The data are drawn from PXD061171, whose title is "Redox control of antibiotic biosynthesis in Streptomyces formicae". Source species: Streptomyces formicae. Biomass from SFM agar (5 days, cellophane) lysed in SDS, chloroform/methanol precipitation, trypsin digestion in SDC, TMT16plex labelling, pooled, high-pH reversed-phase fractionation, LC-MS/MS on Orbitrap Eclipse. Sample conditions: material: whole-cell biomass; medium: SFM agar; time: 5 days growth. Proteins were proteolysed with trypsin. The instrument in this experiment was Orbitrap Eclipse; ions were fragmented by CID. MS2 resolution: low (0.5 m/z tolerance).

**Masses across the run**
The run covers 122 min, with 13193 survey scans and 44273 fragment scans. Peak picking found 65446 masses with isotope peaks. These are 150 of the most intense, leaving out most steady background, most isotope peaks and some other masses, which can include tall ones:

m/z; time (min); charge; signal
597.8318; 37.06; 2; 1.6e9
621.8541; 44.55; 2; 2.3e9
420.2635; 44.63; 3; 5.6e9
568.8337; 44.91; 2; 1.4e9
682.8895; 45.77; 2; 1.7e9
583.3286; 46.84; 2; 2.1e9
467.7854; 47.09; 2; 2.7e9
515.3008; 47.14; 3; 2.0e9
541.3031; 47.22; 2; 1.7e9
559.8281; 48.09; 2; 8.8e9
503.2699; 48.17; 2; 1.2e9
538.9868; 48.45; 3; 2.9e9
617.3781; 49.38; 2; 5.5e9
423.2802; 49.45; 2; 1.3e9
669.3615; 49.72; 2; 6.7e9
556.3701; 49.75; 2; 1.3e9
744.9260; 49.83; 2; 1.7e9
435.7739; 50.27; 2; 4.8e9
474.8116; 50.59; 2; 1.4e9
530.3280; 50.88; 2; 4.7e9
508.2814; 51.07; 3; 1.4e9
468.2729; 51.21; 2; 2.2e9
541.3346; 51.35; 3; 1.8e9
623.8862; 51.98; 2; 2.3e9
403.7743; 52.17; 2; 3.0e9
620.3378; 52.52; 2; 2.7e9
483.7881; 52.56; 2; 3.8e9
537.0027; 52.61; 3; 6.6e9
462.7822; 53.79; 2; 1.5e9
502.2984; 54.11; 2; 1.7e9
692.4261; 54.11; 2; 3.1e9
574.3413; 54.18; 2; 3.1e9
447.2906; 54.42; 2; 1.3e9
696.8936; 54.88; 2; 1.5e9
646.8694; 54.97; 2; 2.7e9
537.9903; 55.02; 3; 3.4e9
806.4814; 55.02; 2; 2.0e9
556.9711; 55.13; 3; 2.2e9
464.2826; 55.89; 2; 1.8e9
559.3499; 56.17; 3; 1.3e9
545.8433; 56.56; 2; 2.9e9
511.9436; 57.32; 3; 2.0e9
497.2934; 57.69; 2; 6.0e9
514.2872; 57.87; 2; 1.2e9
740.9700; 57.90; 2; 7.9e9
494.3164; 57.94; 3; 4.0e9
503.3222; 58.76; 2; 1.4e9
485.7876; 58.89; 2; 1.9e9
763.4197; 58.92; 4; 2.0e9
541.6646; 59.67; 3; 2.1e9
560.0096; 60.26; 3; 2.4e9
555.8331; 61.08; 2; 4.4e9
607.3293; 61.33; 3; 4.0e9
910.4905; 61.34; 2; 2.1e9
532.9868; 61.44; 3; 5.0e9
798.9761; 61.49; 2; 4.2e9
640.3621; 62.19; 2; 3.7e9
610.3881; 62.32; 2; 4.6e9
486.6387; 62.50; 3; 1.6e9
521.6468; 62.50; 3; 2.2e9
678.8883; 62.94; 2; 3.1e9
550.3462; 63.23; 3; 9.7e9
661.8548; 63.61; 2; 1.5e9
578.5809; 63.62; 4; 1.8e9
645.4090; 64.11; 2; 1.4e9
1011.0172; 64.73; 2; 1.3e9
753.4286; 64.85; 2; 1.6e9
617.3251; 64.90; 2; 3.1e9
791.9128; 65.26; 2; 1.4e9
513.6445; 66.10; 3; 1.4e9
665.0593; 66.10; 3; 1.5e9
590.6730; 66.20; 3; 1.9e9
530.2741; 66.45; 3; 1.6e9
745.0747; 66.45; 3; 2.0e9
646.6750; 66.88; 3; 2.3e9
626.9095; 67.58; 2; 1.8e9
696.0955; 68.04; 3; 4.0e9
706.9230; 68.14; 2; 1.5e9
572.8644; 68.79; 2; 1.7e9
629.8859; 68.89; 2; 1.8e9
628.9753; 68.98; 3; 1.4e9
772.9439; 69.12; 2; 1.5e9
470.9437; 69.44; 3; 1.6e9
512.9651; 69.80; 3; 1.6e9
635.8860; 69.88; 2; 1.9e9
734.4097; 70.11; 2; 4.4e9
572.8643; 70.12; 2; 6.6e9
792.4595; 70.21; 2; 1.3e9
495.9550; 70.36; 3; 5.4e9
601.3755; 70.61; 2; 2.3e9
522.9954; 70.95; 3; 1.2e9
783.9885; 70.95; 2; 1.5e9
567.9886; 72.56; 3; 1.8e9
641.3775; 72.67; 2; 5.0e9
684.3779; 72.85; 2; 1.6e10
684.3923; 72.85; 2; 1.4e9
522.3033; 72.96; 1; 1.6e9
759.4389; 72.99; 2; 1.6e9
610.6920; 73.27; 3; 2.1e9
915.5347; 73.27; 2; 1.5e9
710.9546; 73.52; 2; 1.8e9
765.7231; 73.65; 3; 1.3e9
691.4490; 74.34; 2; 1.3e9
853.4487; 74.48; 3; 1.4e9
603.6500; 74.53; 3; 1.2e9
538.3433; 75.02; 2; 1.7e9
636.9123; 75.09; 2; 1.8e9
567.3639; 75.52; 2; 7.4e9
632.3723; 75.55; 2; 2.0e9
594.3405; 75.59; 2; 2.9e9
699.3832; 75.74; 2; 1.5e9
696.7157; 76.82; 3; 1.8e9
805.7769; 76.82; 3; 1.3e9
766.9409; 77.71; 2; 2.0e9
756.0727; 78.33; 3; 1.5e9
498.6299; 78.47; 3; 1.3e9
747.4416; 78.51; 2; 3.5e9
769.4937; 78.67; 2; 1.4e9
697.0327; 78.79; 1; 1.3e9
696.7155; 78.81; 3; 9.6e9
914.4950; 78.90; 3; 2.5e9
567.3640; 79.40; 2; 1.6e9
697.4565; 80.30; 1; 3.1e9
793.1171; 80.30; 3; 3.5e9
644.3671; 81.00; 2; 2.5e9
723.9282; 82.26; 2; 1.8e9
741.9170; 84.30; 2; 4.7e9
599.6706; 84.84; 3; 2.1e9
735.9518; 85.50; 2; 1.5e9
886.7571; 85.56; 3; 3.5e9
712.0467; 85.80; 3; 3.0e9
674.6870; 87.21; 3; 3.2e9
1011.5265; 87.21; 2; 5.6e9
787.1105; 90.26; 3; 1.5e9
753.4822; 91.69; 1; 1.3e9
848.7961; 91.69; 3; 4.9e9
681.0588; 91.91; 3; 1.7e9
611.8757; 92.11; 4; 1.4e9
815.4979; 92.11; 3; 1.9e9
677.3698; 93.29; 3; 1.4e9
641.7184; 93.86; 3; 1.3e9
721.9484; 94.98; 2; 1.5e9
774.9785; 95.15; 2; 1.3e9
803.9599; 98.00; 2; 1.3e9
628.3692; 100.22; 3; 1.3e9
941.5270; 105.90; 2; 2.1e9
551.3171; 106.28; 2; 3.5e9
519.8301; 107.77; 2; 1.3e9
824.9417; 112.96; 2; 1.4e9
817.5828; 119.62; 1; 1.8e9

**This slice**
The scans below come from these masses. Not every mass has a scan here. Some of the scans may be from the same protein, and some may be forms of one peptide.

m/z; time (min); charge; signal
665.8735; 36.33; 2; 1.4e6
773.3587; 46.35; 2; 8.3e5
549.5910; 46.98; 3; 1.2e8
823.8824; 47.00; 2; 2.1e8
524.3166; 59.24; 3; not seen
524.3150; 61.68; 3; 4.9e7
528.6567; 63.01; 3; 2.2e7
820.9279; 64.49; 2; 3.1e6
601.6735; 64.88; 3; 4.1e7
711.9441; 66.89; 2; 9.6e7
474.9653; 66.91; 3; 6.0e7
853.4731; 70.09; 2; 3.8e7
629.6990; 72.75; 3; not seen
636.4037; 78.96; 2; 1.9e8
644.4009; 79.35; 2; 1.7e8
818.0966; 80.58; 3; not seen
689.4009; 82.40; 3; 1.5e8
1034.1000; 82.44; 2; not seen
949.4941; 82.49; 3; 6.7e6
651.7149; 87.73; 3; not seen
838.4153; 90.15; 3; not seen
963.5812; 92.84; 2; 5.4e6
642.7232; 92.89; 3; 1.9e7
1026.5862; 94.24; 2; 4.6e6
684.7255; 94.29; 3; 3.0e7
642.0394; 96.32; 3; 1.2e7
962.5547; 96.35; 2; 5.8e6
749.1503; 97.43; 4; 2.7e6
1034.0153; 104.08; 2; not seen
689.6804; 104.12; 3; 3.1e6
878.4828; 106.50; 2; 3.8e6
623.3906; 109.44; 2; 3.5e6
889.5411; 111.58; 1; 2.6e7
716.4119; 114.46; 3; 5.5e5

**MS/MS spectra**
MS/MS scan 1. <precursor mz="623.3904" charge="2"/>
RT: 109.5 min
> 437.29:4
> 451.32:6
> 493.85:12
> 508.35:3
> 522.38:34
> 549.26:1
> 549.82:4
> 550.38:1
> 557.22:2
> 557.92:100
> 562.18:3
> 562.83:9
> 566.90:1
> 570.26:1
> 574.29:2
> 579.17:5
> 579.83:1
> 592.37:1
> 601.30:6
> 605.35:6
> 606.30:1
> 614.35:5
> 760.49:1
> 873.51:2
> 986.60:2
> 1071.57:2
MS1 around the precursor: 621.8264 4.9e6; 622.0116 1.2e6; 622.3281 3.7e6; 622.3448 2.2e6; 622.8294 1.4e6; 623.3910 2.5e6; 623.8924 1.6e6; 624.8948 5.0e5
Peptide call: (+304.21)-AAVVDLLGAL (strong, 90%)
Source protein: Ferritin-like domain-containing protein (KY5_5275, A0A291QFQ9)
Marked peaks:
- y6, 601.30
- precursor-H2O^2, 614.35
- b7, 986.60
- b6, 873.51

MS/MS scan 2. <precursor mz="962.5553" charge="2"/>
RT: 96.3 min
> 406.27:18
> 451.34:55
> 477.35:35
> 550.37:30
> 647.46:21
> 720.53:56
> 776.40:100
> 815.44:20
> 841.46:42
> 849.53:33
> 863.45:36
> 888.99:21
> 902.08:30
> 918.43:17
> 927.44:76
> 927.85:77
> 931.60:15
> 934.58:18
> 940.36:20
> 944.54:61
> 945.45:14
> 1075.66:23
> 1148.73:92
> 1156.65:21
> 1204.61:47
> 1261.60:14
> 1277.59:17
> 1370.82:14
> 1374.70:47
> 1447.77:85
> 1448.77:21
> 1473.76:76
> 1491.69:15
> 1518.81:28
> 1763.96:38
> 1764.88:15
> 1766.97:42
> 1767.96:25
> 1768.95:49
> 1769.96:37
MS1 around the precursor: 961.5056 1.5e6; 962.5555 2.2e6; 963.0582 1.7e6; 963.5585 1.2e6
Peptide call: (+304.21)-TAPSDWLEGLVK(+304.21) (very strong, 99%)
Source protein: Ferritin-like domain-containing protein (KY5_5275, A0A291QFQ9)
Marked peaks:
- b5, 776.40
- y7, 1148.73
- y10, 1447.77
- b11, 1473.76
- y4, 720.53
- y1, 451.34
- b10, 1374.70
- b8, 1204.61
- b2, 477.35
- y5, 849.53
- y2, 550.37
- y11, 1518.81
- b7, 1075.66
- y10+i, 1448.77
- a6, 934.58
- b1, 406.27
- b9, 1261.60

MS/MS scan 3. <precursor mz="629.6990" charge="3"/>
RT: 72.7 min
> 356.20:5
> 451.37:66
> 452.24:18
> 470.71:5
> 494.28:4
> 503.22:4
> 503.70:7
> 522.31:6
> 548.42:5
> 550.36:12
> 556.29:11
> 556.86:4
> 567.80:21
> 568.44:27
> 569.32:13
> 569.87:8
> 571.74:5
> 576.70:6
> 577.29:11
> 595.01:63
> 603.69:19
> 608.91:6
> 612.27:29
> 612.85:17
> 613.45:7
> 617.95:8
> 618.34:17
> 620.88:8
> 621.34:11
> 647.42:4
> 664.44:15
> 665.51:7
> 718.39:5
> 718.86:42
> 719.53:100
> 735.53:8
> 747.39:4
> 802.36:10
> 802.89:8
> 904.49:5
Peptide call: (+304.21)-EQTLQTFANVK(+304.21) (very strong, 99%)
Source protein: Bona fide RidA/YjgF/TdcF/RutC subgroup (KY5_5130, A0A291QF16)
Marked peaks:
- y1, 451.37
- b10^2, 718.86
- b8^2, 612.27
- b7-H2O^2, 567.80
- y1+i, 452.24
- y3, 664.44
- y2, 550.36
- y7^2, 556.29
- b7^2, 577.29
- y4, 735.53
- y3+i, 665.51
- b5, 904.49
- y3-NH3, 647.42

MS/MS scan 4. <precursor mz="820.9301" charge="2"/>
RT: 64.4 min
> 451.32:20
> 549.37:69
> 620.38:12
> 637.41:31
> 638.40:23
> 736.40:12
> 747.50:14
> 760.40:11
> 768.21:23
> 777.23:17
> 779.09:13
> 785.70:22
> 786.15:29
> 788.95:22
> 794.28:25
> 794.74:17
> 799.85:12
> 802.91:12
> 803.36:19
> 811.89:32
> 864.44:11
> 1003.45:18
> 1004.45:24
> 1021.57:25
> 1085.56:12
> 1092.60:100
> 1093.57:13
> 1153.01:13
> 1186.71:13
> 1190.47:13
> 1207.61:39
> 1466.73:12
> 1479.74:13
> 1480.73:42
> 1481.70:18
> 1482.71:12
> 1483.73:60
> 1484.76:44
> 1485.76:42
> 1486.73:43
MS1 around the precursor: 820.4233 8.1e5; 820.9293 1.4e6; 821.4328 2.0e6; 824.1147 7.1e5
Peptide call: (+304.21)-EDAGFSQSVLGAR (strong, 90%)
Source protein: Putative DNA-binding protein (KY5_2619, A0A291Q823)
Marked peaks:
- y11, 1092.60
- b2, 549.37
- y12, 1207.61
- precursor-H2O^2, 811.89
- y10, 1021.57
- y10-NH3, 1004.45
- y11+i, 1093.57
- b12, 1466.73
- b3, 620.38

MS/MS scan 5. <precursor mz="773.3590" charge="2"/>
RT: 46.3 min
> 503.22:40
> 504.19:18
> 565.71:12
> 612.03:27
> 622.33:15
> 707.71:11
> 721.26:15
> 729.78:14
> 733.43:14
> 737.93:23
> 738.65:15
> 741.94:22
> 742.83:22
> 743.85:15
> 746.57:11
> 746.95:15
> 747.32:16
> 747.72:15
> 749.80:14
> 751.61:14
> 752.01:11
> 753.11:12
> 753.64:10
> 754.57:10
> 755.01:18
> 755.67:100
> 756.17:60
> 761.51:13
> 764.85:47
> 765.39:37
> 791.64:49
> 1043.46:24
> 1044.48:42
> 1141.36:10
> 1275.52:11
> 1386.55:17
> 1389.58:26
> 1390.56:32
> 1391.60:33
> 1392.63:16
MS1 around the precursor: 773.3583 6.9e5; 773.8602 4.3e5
Peptide call: (+304.21)-TFNC(+57.02)TDAC(+57.02)PR (very weak, 25%)
Source protein: Fumarate reductase iron-sulfur subunit (J4032_04530, A0ABY3WHM8), if the peptide is right
Marked peaks:
- y4, 503.22
- b6, 1043.46
- y4+i, 504.19

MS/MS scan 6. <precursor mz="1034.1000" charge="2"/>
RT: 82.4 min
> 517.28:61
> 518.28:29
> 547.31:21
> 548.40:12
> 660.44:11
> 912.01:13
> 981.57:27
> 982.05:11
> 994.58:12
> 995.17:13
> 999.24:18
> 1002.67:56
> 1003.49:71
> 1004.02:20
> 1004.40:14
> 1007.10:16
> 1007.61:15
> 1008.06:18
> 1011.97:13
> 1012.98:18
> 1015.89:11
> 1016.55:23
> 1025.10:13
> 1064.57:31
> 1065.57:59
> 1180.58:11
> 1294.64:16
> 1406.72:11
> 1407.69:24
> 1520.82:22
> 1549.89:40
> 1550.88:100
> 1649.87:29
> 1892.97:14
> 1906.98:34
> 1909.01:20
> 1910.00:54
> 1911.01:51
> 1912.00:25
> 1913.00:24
Peptide call: (+304.21)-LEILNDK(+304.21)DGVWR picked at isotope +1 (weak, 60%) or (+304.21)-LEILN(+0.98)DK(+304.21)DGVWR (very weak, 5%)
Source protein: Fumarate reductase iron-sulfur subunit (J4032_04530, A0ABY3WHM8), if the peptide is right
Marked peaks, taking the likeliest candidate:
- y4, 517.28
- b6, 1002.67
- b8, 1549.89
- y6, 1064.57
- b2, 547.31
- b3, 660.44
- y9, 1406.72

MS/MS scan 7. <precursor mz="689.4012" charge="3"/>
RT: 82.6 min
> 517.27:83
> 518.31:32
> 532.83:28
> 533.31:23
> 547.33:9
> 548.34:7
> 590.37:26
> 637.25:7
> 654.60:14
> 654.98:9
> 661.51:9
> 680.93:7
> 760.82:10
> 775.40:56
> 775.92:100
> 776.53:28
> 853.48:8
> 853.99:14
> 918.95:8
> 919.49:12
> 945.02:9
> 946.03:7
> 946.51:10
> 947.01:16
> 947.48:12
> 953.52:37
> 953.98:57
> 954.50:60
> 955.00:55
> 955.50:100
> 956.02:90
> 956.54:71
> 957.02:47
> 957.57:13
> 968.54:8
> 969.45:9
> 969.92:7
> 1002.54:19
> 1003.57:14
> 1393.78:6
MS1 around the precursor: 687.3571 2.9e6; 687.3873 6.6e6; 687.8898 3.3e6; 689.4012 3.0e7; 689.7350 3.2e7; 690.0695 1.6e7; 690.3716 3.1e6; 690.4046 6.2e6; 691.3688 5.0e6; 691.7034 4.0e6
Peptide call: (+304.21)-LEILNDK(+304.21)DGVWR (very strong, 99%)
Source protein: Fumarate reductase iron-sulfur subunit (J4032_04530, A0ABY3WHM8)
Marked peaks:
- b8^2, 775.92
- y4, 517.27
- y4+i, 518.31
- y6^2, 532.83
- y7^2, 590.37
- b6, 1002.54
- b11^2, 947.01
- b10^2, 853.99
- b6+i, 1003.57
- y10^2, 760.82
- b2, 547.33

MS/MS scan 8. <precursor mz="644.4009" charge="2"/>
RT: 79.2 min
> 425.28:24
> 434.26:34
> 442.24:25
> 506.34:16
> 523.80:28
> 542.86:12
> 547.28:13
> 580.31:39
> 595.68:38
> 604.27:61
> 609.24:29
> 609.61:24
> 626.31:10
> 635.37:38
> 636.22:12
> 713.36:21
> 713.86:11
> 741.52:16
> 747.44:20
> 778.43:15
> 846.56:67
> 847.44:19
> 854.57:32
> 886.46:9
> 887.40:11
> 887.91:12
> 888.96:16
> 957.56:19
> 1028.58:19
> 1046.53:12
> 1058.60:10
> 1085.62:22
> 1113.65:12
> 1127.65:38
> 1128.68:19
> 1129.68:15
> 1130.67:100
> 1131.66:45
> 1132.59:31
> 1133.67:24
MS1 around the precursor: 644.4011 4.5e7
Peptide call: (+304.21)-EISLVPGLR (very strong, 98%)
Source protein: Aromatic ring-opening dioxygenase (KY5_2589c, A0A291Q7Y4)
Marked peaks:
- b5, 846.56
- precursor-H2O^2, 635.37
- b1, 434.26
- y8, 854.57
- y4, 442.24
- y4-NH3, 425.28
- b4, 747.44
- b5+i, 847.44
- y7, 741.52
- b2, 547.28
- b8, 1113.65

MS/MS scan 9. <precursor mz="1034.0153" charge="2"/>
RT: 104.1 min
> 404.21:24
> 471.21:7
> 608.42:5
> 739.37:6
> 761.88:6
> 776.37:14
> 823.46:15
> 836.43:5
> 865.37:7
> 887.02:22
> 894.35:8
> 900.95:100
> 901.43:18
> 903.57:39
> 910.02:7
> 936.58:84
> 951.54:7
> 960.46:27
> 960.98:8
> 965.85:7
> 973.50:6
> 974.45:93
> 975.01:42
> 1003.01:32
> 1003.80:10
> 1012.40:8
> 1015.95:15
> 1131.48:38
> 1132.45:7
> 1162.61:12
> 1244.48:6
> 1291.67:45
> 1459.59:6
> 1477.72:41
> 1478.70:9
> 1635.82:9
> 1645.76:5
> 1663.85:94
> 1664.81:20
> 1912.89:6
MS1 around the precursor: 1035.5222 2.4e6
Peptide call: (+304.21)-VGFTNLPEEWWHFT (very strong, 99%)
Source protein: D-alanyl-D-alanine dipeptidase (KY5_1125, A0A291Q3P6)
Marked peaks:
- b12^2, 900.95
- y13 or b11, 1663.85
- b13^2, 974.45
- b6, 936.58
- b9, 1291.67
- b10, 1477.72
- y8, 1131.48
- y3 or b1, 404.21
- b5, 823.46
- y5, 776.37
- b8, 1162.61
- a11, 1635.82
- b10+i, 1478.70
- y8+i, 1132.45
- y11, 1459.59
- y9, 1244.48
- b3, 608.42

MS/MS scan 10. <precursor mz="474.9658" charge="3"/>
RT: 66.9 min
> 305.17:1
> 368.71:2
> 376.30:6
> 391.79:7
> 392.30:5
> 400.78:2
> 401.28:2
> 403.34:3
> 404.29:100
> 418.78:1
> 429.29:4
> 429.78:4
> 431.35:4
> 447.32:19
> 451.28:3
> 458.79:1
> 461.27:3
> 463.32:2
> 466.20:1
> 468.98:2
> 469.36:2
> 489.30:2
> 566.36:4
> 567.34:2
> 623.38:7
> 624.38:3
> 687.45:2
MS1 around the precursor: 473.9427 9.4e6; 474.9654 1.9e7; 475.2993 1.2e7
Peptide call: (+304.21)-LAPTLGDK(+304.21) (strong, 90%)
Source protein: Ferritin-like domain-containing protein (KY5_5275, A0A291QFQ9)
Marked peaks:
- y3, 623.38
- b5-H2O^2, 391.79
- b6^2, 429.29
- y2, 566.36
- y1, 451.28
- a2, 461.27
- y3+i, 624.38
- b5^2, 400.78
- b2, 489.30
- b4, 687.45
- y2+i, 567.34

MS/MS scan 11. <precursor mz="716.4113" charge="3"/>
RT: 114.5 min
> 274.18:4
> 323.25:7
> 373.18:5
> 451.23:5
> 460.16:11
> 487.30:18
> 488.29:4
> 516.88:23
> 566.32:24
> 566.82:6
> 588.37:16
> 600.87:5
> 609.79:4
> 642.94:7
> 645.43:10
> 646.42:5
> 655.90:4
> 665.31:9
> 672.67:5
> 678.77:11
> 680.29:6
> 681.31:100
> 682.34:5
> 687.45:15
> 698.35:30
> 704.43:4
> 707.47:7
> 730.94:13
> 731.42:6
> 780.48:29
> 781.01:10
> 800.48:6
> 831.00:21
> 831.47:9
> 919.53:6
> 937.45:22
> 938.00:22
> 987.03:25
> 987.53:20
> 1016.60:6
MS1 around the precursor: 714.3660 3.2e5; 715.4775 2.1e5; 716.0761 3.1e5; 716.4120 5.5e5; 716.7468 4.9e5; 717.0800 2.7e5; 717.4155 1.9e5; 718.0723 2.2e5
Peptide call: (+304.21)-AETAELLVSELVTNVVR (strong, 90%)
Source protein: PAS domain-containing protein (KY5_6797, A0A291QK52)
Marked peaks:
- b12^2, 780.48
- b16^2, 987.03
- b8^2, 566.32
- b7^2, 516.88
- b15^2, 937.45
- b13^2, 831.00
- y4, 487.30
- y5, 588.37
- y6, 687.45
- b11^2, 730.94
- b10-H2O^2, 665.31
- y9, 1016.60
- y7, 800.48
- b6, 919.53
- b9-H2O^2, 600.87
- y3, 373.18
- y2, 274.18
- y4+i, 488.29
- b9^2, 609.79

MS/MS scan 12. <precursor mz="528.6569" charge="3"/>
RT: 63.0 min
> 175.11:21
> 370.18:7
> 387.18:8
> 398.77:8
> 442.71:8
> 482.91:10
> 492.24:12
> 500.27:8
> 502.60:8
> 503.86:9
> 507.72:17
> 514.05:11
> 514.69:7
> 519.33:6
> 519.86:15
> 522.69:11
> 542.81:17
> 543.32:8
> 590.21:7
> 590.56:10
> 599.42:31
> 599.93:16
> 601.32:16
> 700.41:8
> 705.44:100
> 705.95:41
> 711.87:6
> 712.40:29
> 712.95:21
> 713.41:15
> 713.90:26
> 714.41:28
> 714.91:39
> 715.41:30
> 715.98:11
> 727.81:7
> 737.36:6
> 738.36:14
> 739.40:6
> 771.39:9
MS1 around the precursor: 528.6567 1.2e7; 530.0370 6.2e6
Peptide call: (+304.21)-RPALAAVTLPDR (very strong, 99%)
Source protein: Putative secreted protein (KY5_1828c, A0A291Q5S0)
Marked peaks:
- b11^2, 705.44
- b9^2, 599.42
- y1, 175.11
- b8^2, 542.81
- y5, 601.32
- b7^2, 492.24
- y10^2, 514.05
- precursor-H2O^3, 522.69
- b9-H2O^2, 590.56
- y7, 771.39
- y4, 500.27
- b6^2, 442.71
- y3, 387.18
- y6, 700.41
- y3-NH3, 370.18

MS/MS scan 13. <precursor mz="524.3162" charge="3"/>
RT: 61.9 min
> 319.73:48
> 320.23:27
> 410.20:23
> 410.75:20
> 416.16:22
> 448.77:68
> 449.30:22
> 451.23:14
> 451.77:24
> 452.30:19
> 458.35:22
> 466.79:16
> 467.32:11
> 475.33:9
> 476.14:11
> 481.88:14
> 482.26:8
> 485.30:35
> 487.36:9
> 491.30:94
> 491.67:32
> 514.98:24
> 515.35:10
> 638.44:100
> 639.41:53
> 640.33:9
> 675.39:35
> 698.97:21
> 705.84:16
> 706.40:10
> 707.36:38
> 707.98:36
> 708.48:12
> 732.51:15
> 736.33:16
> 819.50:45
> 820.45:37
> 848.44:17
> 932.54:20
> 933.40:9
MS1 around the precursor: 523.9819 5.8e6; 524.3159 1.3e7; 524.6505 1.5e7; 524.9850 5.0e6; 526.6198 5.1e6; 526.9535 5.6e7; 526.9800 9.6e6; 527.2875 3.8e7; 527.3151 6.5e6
Peptide call: (+304.21)-ALADGVAALPGRR (strong, 90%)
Source protein: Aromatic ring-opening dioxygenase (KY5_2589c, A0A291Q7Y4)
Marked peaks:
- y9^2, 448.77
- b4, 675.39
- y4, 485.30
- b7^2, 451.77
- b6^2, 416.16
- b12^2, 698.97
- b5, 732.51
- y4-H2O, 467.32
- b8^2, 487.36

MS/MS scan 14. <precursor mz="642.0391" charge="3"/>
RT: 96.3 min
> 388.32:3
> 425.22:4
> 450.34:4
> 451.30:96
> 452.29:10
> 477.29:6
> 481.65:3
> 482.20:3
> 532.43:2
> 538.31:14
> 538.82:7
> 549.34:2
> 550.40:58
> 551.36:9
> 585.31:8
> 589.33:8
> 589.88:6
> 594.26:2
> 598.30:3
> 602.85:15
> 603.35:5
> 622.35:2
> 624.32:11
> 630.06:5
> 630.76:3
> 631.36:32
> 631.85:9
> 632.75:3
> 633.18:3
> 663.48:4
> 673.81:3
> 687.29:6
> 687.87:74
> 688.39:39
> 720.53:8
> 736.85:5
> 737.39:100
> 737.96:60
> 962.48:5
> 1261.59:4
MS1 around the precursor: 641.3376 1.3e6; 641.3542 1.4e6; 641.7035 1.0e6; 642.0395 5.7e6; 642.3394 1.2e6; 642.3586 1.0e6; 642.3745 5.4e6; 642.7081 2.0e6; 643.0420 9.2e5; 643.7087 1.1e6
The same neutral mass as scan 2, at another charge and at about the same time. Recurring here: that scan's b2, b9, y1, y2 and y4.
Peptide call: (+304.21)-TAPSDWLEGLVK(+304.21) (very strong, 99%)
Source protein: Ferritin-like domain-containing protein (KY5_5275, A0A291QFQ9)
Marked peaks:
- b11^2, 737.39
- y1, 451.30
- b10^2, 687.87
- y2, 550.40
- b9^2, 631.36
- b8^2, 602.85
- b7^2, 538.31
- y8-NH3^2, 624.32
- y1+i, 452.29
- y2+i, 551.36
- y4, 720.53
- b2, 477.29
- b6, 962.48
- b9, 1261.59
- y3, 663.48
- y5^2, 425.22
- y2-H2O, 532.43
- b9-H2O^2, 622.35

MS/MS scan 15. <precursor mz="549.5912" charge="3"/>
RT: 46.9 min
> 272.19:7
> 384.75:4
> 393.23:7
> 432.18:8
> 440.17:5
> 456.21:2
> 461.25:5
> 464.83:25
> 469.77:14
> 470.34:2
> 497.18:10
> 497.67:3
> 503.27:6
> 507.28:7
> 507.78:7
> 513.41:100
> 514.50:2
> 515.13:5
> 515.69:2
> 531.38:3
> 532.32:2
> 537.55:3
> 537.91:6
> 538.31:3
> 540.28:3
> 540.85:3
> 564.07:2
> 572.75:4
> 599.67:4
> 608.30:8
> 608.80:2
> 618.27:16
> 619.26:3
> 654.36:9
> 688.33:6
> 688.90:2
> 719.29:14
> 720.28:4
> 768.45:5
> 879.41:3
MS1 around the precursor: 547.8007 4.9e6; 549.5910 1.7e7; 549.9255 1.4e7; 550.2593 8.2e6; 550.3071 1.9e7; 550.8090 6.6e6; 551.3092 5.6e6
Peptide call: (+304.21)-TTFNC(+57.02)TDAC(+57.02)PR (very strong, 99%)
Source protein: Fumarate reductase iron-sulfur subunit (J4032_04530, A0ABY3WHM8)
Marked peaks:
- b5^2, 464.83
- y5, 618.27
- y6, 719.29
- y8^2, 497.18
- b3, 654.36
- b8^2, 608.30
- y3, 432.18
- y2, 272.19
- b2, 507.28
- y4, 503.27
- b9^2, 688.33
- y7^2, 440.17
- b4, 768.45
- y6+i, 720.28
- b7^2, 572.75
- y7, 879.41
- y5+i, 619.26

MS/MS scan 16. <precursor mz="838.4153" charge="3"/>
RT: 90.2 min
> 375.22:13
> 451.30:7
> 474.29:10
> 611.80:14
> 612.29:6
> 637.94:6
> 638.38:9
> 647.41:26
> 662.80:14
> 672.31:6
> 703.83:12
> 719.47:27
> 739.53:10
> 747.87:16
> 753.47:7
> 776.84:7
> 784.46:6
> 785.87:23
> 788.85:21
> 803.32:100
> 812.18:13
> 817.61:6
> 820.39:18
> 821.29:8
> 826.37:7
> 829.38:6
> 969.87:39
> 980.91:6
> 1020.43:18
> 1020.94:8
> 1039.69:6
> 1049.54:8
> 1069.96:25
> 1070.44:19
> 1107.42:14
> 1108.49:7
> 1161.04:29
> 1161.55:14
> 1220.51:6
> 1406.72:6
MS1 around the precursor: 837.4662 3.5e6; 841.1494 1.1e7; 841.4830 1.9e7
Peptide call: (+304.21)-VVGDSM(+15.99)IEAAIC(+57.02)DGDWVTVR (strong, 90%)
Source protein: LexA repressor (lexA, A0ABY3WJ14)
Marked peaks:
- y14^2, 803.32
- b19-H2O^2, 1161.04
- b10^2 or a4, 647.41
- b17^2, 1069.96
- b16^2, 1020.43
- b9^2, 611.80
- y9, 1107.42
- y3, 375.22
- b11^2, 703.83
- y4, 474.29
- b10-H2O^2, 638.38
- y9+i, 1108.49
- y10, 1220.51
- b11, 1406.72

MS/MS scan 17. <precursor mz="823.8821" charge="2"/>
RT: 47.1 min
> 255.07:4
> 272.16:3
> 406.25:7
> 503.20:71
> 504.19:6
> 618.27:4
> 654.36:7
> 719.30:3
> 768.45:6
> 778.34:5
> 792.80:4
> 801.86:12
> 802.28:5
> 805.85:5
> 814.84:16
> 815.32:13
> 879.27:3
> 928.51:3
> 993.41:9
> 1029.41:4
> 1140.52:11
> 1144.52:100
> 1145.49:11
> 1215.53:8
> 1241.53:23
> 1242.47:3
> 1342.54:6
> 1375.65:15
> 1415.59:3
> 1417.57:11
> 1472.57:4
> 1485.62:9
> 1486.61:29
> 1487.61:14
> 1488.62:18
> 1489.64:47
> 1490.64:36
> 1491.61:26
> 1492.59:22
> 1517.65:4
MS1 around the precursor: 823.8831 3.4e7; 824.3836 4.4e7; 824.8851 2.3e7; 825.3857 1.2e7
The same neutral mass as scan 15, at another charge and at about the same time. Recurring here: scan 15's b3, b4, y2, y4, y5, y6 and y7.
Peptide call: (+304.21)-TTFNC(+57.02)TDAC(+57.02)PR (very strong, 99%)
Source protein: Fumarate reductase iron-sulfur subunit (J4032_04530, A0ABY3WHM8)
Marked peaks:
- b7, 1144.52
- y4, 503.20
- y10, 1241.53
- precursor-H2O^2, 814.84
- b9, 1375.65
- b7+i, 1145.49
- y9, 1140.52
- y8, 993.41
- b8, 1215.53
- b3, 654.36
- b1, 406.25
- y4+i, 504.19
- b4, 768.45
- b10, 1472.57
- b6, 1029.41
- y5, 618.27
- y2-NH3, 255.07
- y2, 272.16
- b5, 928.51
- y7, 879.27
- y6, 719.30
- y10+i, 1242.47

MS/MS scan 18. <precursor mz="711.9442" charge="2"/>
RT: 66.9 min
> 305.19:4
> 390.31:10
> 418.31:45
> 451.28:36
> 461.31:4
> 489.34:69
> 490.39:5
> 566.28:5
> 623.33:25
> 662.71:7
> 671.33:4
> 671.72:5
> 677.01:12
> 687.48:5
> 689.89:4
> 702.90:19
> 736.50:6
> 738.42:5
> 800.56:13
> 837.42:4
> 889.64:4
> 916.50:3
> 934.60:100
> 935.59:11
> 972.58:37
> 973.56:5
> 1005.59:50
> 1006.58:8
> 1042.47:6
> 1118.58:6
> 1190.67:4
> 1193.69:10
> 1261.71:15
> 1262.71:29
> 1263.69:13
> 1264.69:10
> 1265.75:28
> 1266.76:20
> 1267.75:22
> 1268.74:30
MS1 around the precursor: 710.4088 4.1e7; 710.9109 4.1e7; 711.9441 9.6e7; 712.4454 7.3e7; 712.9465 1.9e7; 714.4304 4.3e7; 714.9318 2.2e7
The same neutral mass as scan 10, at another charge and at about the same time. Shared peaks include that scan's b2, b4, y1, y2 and y3.
Peptide call: (+304.21)-LAPTLGDK(+304.21) (very strong, 99%)
Source protein: Ferritin-like domain-containing protein (KY5_5275, A0A291QFQ9)
Marked peaks:
- y6, 934.60
- b2, 489.34
- y7, 1005.59
- b1, 418.31
- b7, 972.58
- y1, 451.28
- y3, 623.33
- precursor-H2O^2, 702.90
- b5, 800.56
- y6+i, 935.59
- a1, 390.31
- y7+i, 1006.58
- y4, 736.50
- b2+i, 490.39
- b4, 687.48
- y2, 566.28
- b7+i, 973.56
- y5, 837.42
- a2, 461.31
- y6-H2O, 916.50

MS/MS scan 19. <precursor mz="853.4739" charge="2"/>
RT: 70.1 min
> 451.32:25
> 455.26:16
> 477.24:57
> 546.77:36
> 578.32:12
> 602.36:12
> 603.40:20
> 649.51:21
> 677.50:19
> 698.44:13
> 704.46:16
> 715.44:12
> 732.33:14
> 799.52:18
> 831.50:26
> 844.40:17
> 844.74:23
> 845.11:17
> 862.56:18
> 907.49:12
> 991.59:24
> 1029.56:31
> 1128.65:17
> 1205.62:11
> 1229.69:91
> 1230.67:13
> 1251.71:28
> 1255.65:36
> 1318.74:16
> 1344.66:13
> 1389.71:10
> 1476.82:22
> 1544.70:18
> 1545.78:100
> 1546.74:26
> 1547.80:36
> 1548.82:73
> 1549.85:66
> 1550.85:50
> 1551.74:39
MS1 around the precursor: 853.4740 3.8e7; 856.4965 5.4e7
Peptide call: (+304.21)-GDTVTENALLAAAR (very strong, 99%)
Source protein: UDP-N-acetylglucosamine 1-carboxyvinyltransferase (KY5_6128c, A0A291QI05)
Marked peaks:
- y12, 1229.69
- b2, 477.24
- y10, 1029.56
- precursor-H2O^2, 844.74
- b4, 677.50
- y8, 799.52
- y11, 1128.65
- b10, 1318.74
- y12+i, 1230.67
- y13, 1344.66
- b3, 578.32
- b6, 907.49
- b9, 1205.62
- b11, 1389.71

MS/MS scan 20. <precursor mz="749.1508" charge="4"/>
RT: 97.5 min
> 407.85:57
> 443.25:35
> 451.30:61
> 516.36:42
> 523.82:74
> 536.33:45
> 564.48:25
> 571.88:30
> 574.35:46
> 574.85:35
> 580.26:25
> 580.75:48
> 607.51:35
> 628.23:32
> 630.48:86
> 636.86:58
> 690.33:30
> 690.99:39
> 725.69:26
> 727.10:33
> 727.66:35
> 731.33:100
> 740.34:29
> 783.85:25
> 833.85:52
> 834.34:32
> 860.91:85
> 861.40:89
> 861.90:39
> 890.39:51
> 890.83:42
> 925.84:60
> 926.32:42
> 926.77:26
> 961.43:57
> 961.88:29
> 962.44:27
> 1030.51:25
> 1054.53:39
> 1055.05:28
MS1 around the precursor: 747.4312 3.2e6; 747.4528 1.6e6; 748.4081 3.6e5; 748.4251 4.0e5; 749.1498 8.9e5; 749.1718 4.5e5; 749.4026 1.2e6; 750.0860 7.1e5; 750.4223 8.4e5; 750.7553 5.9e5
Peptide call: (+304.21)-LLVLAADAAALTDAHRPEDQGEQGAR picked at isotope +1 (strong, 90%)
Source protein: PAS domain-containing protein (KY5_6797, A0A291QK52)
Marked peaks:
- b3, 630.48
- y17^2, 925.84
- y18^2, 961.43
- y15^2, 833.85
- y16^2, 890.39
- y20^2, 1054.53
- y12^2, 690.33
- y13^2 or b4-H2O, 725.69
- y14^2, 783.85

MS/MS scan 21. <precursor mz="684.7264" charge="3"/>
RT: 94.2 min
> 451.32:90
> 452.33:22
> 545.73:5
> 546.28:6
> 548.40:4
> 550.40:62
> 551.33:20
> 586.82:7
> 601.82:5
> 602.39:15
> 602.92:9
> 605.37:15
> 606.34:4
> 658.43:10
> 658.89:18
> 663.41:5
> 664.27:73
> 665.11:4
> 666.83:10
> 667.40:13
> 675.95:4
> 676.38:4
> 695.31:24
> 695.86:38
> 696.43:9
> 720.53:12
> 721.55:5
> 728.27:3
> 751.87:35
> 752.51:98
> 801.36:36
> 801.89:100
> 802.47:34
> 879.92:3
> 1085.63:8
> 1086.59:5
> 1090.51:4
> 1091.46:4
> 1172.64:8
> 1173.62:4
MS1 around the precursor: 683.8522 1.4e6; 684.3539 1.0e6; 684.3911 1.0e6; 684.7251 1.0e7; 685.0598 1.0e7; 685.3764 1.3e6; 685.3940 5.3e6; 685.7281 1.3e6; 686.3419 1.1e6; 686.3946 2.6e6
Relative to scan 2, this peptide measures about 128.06 Da heavier. Recurring here: scan 2's y1, y2 and y4. Shifted by that mass: scan 2's b2 to 605.37 (b3 here).
Peptide call: (+304.21)-QTAPSDWLEGLVK(+304.21) (very strong, 99%)
Source protein: Ferritin-like domain-containing protein (KY5_5275, A0A291QFQ9)
Marked peaks:
- b12^2, 801.89
- y1, 451.32
- y2, 550.40
- b11^2, 751.87
- b10^2, 695.31
- y1+i, 452.33
- y2+i, 551.33
- b3, 605.37
- b8^2, 602.39
- y4, 720.53
- b9^2, 666.83
- y3, 663.41
- b7^2, 545.73
- y4+i, 721.55
- b3+i, 606.34
- b7, 1090.51
- y9^2, 675.95

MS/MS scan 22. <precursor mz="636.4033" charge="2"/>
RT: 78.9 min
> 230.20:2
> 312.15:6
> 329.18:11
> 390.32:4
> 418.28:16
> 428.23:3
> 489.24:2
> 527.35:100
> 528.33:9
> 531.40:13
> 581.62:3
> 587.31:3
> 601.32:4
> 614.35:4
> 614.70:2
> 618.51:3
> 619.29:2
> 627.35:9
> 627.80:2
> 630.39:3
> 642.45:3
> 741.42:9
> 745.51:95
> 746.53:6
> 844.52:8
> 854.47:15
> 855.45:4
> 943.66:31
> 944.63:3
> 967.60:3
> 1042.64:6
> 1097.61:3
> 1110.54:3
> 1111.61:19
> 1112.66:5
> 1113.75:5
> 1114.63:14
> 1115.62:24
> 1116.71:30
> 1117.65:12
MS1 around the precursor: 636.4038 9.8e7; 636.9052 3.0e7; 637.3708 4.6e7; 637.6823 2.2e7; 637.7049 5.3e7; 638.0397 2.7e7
Peptide call: (+304.21)-LIVDVVPGR (very strong, 99%)
Source protein: UDP-glucose 4-epimerase (KY5_0767, A0A291Q2S5)
Marked peaks:
- y5, 527.35
- b4, 745.51
- b6, 943.66
- b1, 418.28
- y8, 854.47
- b2, 531.40
- y3, 329.18
- y7, 741.42
- precursor-H2O^2, 627.35
- y5+i, 528.33
- b5, 844.52
- y3-NH3, 312.15
- b4+i, 746.53
- a1, 390.32
- y8+i, 855.45
- b6+i, 944.63
- b3, 630.39
- b8, 1097.61
- y4, 428.23
- y6, 642.45

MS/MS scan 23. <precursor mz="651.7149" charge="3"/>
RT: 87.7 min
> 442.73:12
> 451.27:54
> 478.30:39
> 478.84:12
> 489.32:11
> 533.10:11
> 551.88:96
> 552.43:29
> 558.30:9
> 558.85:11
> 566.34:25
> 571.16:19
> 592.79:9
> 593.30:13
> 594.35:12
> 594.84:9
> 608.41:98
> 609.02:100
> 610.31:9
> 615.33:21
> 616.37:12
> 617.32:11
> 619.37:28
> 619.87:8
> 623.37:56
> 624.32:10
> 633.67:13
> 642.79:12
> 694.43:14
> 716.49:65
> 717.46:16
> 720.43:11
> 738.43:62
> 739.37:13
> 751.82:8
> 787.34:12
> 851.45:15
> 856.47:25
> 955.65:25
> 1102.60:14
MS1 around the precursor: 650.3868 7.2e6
Peptide call: (+304.21)-ALQVPAAFIDGDK(+304.21) (very strong, 99%)
Source protein: Putative regulatory protein (KY5_2088c, A0A291Q6H1)
Marked peaks:
- b9^2, 608.41
- b8^2, 551.88
- b4, 716.49
- y4, 738.43
- y3, 623.37
- y1, 451.27
- b7^2, 478.30
- y9^2, 619.37
- b7, 955.65
- y2, 566.34
- y8^2, 571.16
- b4+i, 717.46
- y5, 851.45
- b11^2, 694.43
- b8, 1102.60
- y4+i, 739.37
- b6^2, 442.73
- y4-H2O, 720.43
- b2, 489.32
- y3+i, 624.32
- b12^2, 751.82

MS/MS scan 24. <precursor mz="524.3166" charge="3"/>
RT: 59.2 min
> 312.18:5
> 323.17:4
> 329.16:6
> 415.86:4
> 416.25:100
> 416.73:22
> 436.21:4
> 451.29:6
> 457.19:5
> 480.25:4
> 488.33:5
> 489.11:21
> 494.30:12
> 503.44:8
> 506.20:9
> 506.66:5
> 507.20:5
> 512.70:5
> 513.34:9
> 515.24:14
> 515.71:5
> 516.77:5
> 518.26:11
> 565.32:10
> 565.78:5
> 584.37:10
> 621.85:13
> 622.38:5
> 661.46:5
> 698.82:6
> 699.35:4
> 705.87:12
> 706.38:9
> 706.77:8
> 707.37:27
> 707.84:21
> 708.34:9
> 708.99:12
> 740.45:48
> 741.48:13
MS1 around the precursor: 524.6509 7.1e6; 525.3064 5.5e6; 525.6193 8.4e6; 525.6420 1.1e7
Peptide call: (+304.21)-RALADGVAALPGR (very strong, 99%)
Source protein: Aromatic ring-opening dioxygenase (KY5_2589c, A0A291Q7Y4)
Marked peaks:
- b5^2, 416.25
- y8, 740.45
- b2-NH3, 515.24
- b10^2, 621.85
- y8+i, 741.48
- b7^2, 494.30
- b9^2, 565.32
- y6, 584.37
- y5, 513.34
- y3, 329.16
- y3-NH3, 312.18

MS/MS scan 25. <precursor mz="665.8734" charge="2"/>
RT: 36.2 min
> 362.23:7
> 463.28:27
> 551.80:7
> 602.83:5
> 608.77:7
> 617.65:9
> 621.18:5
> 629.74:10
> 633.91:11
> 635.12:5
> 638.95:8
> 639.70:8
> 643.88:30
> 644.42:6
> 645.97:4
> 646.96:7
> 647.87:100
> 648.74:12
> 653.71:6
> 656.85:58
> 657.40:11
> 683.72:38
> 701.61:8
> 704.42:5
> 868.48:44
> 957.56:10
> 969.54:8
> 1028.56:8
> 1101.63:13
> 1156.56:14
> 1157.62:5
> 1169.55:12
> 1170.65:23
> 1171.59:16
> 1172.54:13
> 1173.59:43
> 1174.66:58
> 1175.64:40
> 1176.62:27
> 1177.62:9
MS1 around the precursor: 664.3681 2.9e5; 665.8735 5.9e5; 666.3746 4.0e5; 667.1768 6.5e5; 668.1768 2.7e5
Peptide call: (+304.21)-GTPGSGPVAQR (very strong, 99%)
Source protein: PAS domain-containing protein (KY5_6797, A0A291QK52)
Marked peaks:
- precursor-H2O^2, 656.85
- y9, 868.48
- b2, 463.28
- b10, 1156.56
- b8, 957.56
- y10, 969.54
- b9, 1028.56
- b1, 362.23
- b5, 704.42
- b10+i, 1157.62

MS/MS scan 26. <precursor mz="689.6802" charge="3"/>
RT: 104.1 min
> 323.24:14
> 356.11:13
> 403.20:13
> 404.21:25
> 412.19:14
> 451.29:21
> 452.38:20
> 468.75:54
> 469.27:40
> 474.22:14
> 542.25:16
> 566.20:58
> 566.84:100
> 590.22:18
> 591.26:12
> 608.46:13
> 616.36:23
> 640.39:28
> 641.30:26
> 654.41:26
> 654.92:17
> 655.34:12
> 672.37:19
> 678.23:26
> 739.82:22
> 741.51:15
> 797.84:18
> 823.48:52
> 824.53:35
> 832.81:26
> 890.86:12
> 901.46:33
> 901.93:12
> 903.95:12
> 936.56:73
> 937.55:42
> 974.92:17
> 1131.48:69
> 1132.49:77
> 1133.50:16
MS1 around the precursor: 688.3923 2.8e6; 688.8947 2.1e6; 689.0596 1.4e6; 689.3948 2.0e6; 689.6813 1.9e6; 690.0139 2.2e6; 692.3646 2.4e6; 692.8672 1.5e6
Same neutral mass as scan 9, at another charge and at about the same time. Recurring here: that scan's b3, b5, b6, b13^2 and y8.
Peptide call: (+304.21)-VGFTNLPEEWWHFT (very strong, 99%)
Source protein: D-alanyl-D-alanine dipeptidase (KY5_1125, A0A291Q3P6)
Marked peaks:
- b6, 936.56
- y8, 1131.48
- y8^2, 566.20
- b6^2, 468.75
- b5, 823.48
- b6+i, 937.55
- b5+i, 824.53
- b12^2, 901.46
- y13^2 or b11^2, 832.81
- y3, 404.21
- b10^2, 739.82
- y4, 590.22
- b13^2, 974.92
- b5^2, 412.19
- b3, 608.46

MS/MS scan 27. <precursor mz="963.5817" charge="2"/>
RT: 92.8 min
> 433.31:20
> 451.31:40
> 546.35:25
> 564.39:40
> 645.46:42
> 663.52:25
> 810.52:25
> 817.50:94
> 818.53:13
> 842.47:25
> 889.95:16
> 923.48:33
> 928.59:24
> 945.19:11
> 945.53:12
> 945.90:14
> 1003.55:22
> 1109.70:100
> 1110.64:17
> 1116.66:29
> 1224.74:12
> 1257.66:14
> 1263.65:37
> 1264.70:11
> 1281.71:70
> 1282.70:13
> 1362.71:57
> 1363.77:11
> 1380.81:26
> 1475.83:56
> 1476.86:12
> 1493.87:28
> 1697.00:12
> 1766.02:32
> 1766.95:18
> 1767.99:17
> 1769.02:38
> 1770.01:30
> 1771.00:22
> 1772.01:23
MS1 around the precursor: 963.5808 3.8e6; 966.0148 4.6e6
Peptide call: (+304.21)-QLVGDGELFVLK(+304.21) (very strong, 99%)
Source protein: LexA repressor (lexA, A0ABY3WJ14)
Marked peaks:
- y7, 1109.70
- b5, 817.50
- y9, 1281.71
- b10, 1362.71
- b11, 1475.83
- b3, 645.46
- y1, 451.31
- y2, 564.39
- b9, 1263.65
- y5, 923.48
- b8, 1116.66
- y11, 1493.87
- y10, 1380.81
- y3, 663.52
- y4, 810.52
- b2, 546.35
- b7, 1003.55
- b1, 433.31
- y7+i, 1110.64
- b5+i, 818.53
- y9+i, 1282.70
- y8, 1224.74

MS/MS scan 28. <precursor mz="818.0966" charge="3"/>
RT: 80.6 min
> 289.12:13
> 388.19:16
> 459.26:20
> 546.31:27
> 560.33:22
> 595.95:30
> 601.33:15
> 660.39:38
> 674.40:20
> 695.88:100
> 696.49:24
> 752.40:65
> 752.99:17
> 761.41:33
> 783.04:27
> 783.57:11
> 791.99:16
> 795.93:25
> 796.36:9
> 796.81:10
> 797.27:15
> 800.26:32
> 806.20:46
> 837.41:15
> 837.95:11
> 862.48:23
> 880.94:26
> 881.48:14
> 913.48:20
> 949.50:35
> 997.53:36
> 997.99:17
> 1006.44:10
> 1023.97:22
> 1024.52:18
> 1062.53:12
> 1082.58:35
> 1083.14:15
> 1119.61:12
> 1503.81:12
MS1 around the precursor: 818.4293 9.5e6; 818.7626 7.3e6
Peptide call: (+304.21)-GWTQTQLAEALSTSQSAVNR (very strong, 99%)
Source protein: UDP-N-acetylglucosamine 1-carboxyvinyltransferase (KY5_6128c, A0A291QI05)
Marked peaks:
- b10^2, 695.88
- b11^2, 752.40
- b9^2, 660.39
- b16^2, 997.53
- b18^2, 1082.58
- y9, 949.50
- y7, 761.41
- b8^2, 595.95
- y5, 546.31
- b14-H2O^2, 880.94
- b12^2, 795.93
- y8, 862.48
- b7^2, 560.33
- b17-H2O^2, 1023.97
- y6, 674.40
- y4, 459.26
- y3, 388.19
- b13-H2O^2, 837.41
- y2, 289.12
- y10, 1062.53
- b7, 1119.61
- b11, 1503.81
- b6, 1006.44

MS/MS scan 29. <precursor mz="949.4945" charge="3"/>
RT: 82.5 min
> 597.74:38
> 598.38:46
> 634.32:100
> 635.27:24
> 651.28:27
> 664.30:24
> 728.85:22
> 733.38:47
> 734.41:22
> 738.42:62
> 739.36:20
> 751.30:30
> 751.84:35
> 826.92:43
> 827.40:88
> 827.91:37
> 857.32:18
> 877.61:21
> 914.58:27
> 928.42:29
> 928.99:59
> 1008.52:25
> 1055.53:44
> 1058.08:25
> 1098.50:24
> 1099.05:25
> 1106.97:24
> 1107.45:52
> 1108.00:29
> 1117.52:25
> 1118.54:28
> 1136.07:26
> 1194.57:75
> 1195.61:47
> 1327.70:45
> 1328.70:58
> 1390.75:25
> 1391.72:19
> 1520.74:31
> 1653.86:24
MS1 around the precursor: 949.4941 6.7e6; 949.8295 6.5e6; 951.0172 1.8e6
Peptide call: (+304.21)-STSASPSGNTPVEPIGDIVVGSVTDR (strong, 90%)
Source protein: carbonic anhydrase (KY5_2073, A0A291Q5S9)
Marked peaks:
- y6, 634.32
- y16^2, 827.40
- b10, 1194.57
- b5, 738.42
- b20^2, 1107.45
- b10+i, 1195.61
- y7, 733.38
- y13, 1327.70
- y21^2, 1055.53
- b13-H2O^2, 751.30
- y9-NH3, 928.42
- b4, 651.28
- b21^2, 1136.07
- y22^2, 1099.05
- y11, 1117.52
- b12, 1390.75
- y6+i, 635.27
- y13^2, 664.30
- y7+i, 734.41
- y14^2, 728.85
- y17^2, 877.61
- b5+i, 739.36
- b12+i, 1391.72

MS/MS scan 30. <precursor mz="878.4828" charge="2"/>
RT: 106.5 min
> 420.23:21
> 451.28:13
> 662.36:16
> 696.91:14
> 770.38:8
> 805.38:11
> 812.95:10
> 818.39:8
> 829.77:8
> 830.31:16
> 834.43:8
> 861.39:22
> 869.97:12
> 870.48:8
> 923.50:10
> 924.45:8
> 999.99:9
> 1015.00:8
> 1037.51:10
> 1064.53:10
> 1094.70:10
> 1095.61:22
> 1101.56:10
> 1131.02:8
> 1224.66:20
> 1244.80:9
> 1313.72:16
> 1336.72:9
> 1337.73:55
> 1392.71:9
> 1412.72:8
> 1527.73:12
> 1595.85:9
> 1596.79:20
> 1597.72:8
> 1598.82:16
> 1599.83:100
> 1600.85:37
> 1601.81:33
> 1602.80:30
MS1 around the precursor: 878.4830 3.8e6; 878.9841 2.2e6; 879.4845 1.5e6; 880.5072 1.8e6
Peptide call: (+304.21)-DIEFNLFEVLGR (strong, 90%)
Source protein: Broad-specificity linear acyl-CoA dehydrogenase FadE5 (KY5_4145c, A0A291QCH4)
Marked peaks:
- b1, 420.23
- b3, 662.36
- y9, 1094.70
- b5, 923.50
- y11, 1336.72

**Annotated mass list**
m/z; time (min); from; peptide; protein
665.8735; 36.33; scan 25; (+304.21)-GTPGSGPVAQR; PAS domain-containing protein (A0A291QK52)
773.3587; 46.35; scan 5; (+304.21)-TFNC(+57.02)TDAC(+57.02)PR (only a guess); Fumarate reductase iron-sulfur subunit (A0ABY3WHM8), if the peptide is right
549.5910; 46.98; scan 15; (+304.21)-TTFNC(+57.02)TDAC(+57.02)PR; Fumarate reductase iron-sulfur subunit (A0ABY3WHM8)
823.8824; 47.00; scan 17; (+304.21)-TTFNC(+57.02)TDAC(+57.02)PR; Fumarate reductase iron-sulfur subunit (A0ABY3WHM8)
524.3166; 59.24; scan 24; (+304.21)-RALADGVAALPGR; Aromatic ring-opening dioxygenase (A0A291Q7Y4)
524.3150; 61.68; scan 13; (+304.21)-ALADGVAALPGRR; Aromatic ring-opening dioxygenase (A0A291Q7Y4)
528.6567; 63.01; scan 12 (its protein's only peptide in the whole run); (+304.21)-RPALAAVTLPDR; Putative secreted protein (A0A291Q5S0) (rests on one peptide)
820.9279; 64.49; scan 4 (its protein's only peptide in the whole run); (+304.21)-EDAGFSQSVLGAR; Putative DNA-binding protein (A0A291Q823) (rests on one peptide)
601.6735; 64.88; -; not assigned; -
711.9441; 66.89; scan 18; (+304.21)-LAPTLGDK(+304.21); Ferritin-like domain-containing protein (A0A291QFQ9)
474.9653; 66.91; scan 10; (+304.21)-LAPTLGDK(+304.21); Ferritin-like domain-containing protein (A0A291QFQ9)
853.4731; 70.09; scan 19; (+304.21)-GDTVTENALLAAAR; UDP-N-acetylglucosamine 1-carboxyvinyltransferase (A0A291QI05)
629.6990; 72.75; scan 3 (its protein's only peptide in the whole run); (+304.21)-EQTLQTFANVK(+304.21); Bona fide RidA/YjgF/TdcF/RutC subgroup (A0A291QF16) (rests on one peptide)
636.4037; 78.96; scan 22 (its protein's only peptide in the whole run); (+304.21)-LIVDVVPGR; UDP-glucose 4-epimerase (A0A291Q2S5) (rests on one peptide)
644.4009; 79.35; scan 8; (+304.21)-EISLVPGLR; Aromatic ring-opening dioxygenase (A0A291Q7Y4)
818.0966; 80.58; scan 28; (+304.21)-GWTQTQLAEALSTSQSAVNR; UDP-N-acetylglucosamine 1-carboxyvinyltransferase (A0A291QI05)
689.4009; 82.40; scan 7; (+304.21)-LEILNDK(+304.21)DGVWR; Fumarate reductase iron-sulfur subunit (A0ABY3WHM8)
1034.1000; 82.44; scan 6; (+304.21)-LEILNDK(+304.21)DGVWR picked at isotope +1 (uncertain); Fumarate reductase iron-sulfur subunit (A0ABY3WHM8), if the peptide is right
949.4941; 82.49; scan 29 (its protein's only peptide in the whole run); (+304.21)-STSASPSGNTPVEPIGDIVVGSVTDR; carbonic anhydrase (A0A291Q5S9) (rests on one peptide)
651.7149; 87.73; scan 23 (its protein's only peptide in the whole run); (+304.21)-ALQVPAAFIDGDK(+304.21); Putative regulatory protein (A0A291Q6H1) (rests on one peptide)
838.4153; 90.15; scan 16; (+304.21)-VVGDSM(+15.99)IEAAIC(+57.02)DGDWVTVR; lexA
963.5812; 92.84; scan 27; (+304.21)-QLVGDGELFVLK(+304.21); lexA
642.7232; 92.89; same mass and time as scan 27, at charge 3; (+304.21)-QLVGDGELFVLK(+304.21); lexA
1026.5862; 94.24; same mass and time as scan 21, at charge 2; (+304.21)-QTAPSDWLEGLVK(+304.21); Ferritin-like domain-containing protein (A0A291QFQ9)
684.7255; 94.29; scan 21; (+304.21)-QTAPSDWLEGLVK(+304.21); Ferritin-like domain-containing protein (A0A291QFQ9)
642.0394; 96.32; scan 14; (+304.21)-TAPSDWLEGLVK(+304.21); Ferritin-like domain-containing protein (A0A291QFQ9)
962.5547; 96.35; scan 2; (+304.21)-TAPSDWLEGLVK(+304.21); Ferritin-like domain-containing protein (A0A291QFQ9)
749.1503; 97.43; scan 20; (+304.21)-LLVLAADAAALTDAHRPEDQGEQGAR picked at isotope +1; PAS domain-containing protein (A0A291QK52)
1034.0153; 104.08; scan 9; (+304.21)-VGFTNLPEEWWHFT; D-alanyl-D-alanine dipeptidase (A0A291Q3P6)
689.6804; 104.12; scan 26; (+304.21)-VGFTNLPEEWWHFT; D-alanyl-D-alanine dipeptidase (A0A291Q3P6)
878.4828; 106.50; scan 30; (+304.21)-DIEFNLFEVLGR; Broad-specificity linear acyl-CoA dehydrogenase FadE5 (A0A291QCH4)
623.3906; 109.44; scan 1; (+304.21)-AAVVDLLGAL; Ferritin-like domain-containing protein (A0A291QFQ9)
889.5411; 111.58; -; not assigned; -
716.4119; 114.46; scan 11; (+304.21)-AETAELLVSELVTNVVR; PAS domain-containing protein (A0A291QK52)

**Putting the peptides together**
- Scans 1, 2, 10, 14, 18 and 21: 4 peptides of Ferritin-like domain-containing protein (KY5_5275, A0A291QFQ9). These scans cover residues 63-72, 89-96 and 141-153 of its 275 residues.
- Scans 7, 15 and 17: 2 peptides of Fumarate reductase iron-sulfur subunit (J4032_04530, A0ABY3WHM8). These scans cover residues 211-222 and 225-235 of its 255 residues. Scans 5 and 6 may belong here too.
- Scans 8, 13 and 24: 3 peptides of Aromatic ring-opening dioxygenase (KY5_2589c, A0A291Q7Y4). These scans cover residues 31-39 and 165-178 of its 306 residues.
- Scans 11, 20 and 25: 3 peptides of PAS domain-containing protein (KY5_6797, A0A291QK52). These scans cover residues 4-14, 129-154 and 737-753 of its 827 residues.
- Scans 16 and 27: 2 peptides of LexA repressor (lexA, A0ABY3WJ14). These scans cover residues 170-201 of its 262 residues.
- Scans 19 and 28: 2 peptides of UDP-N-acetylglucosamine 1-carboxyvinyltransferase (KY5_6128c, A0A291QI05). These scans cover residues 21-40 and 238-251 of its 509 residues.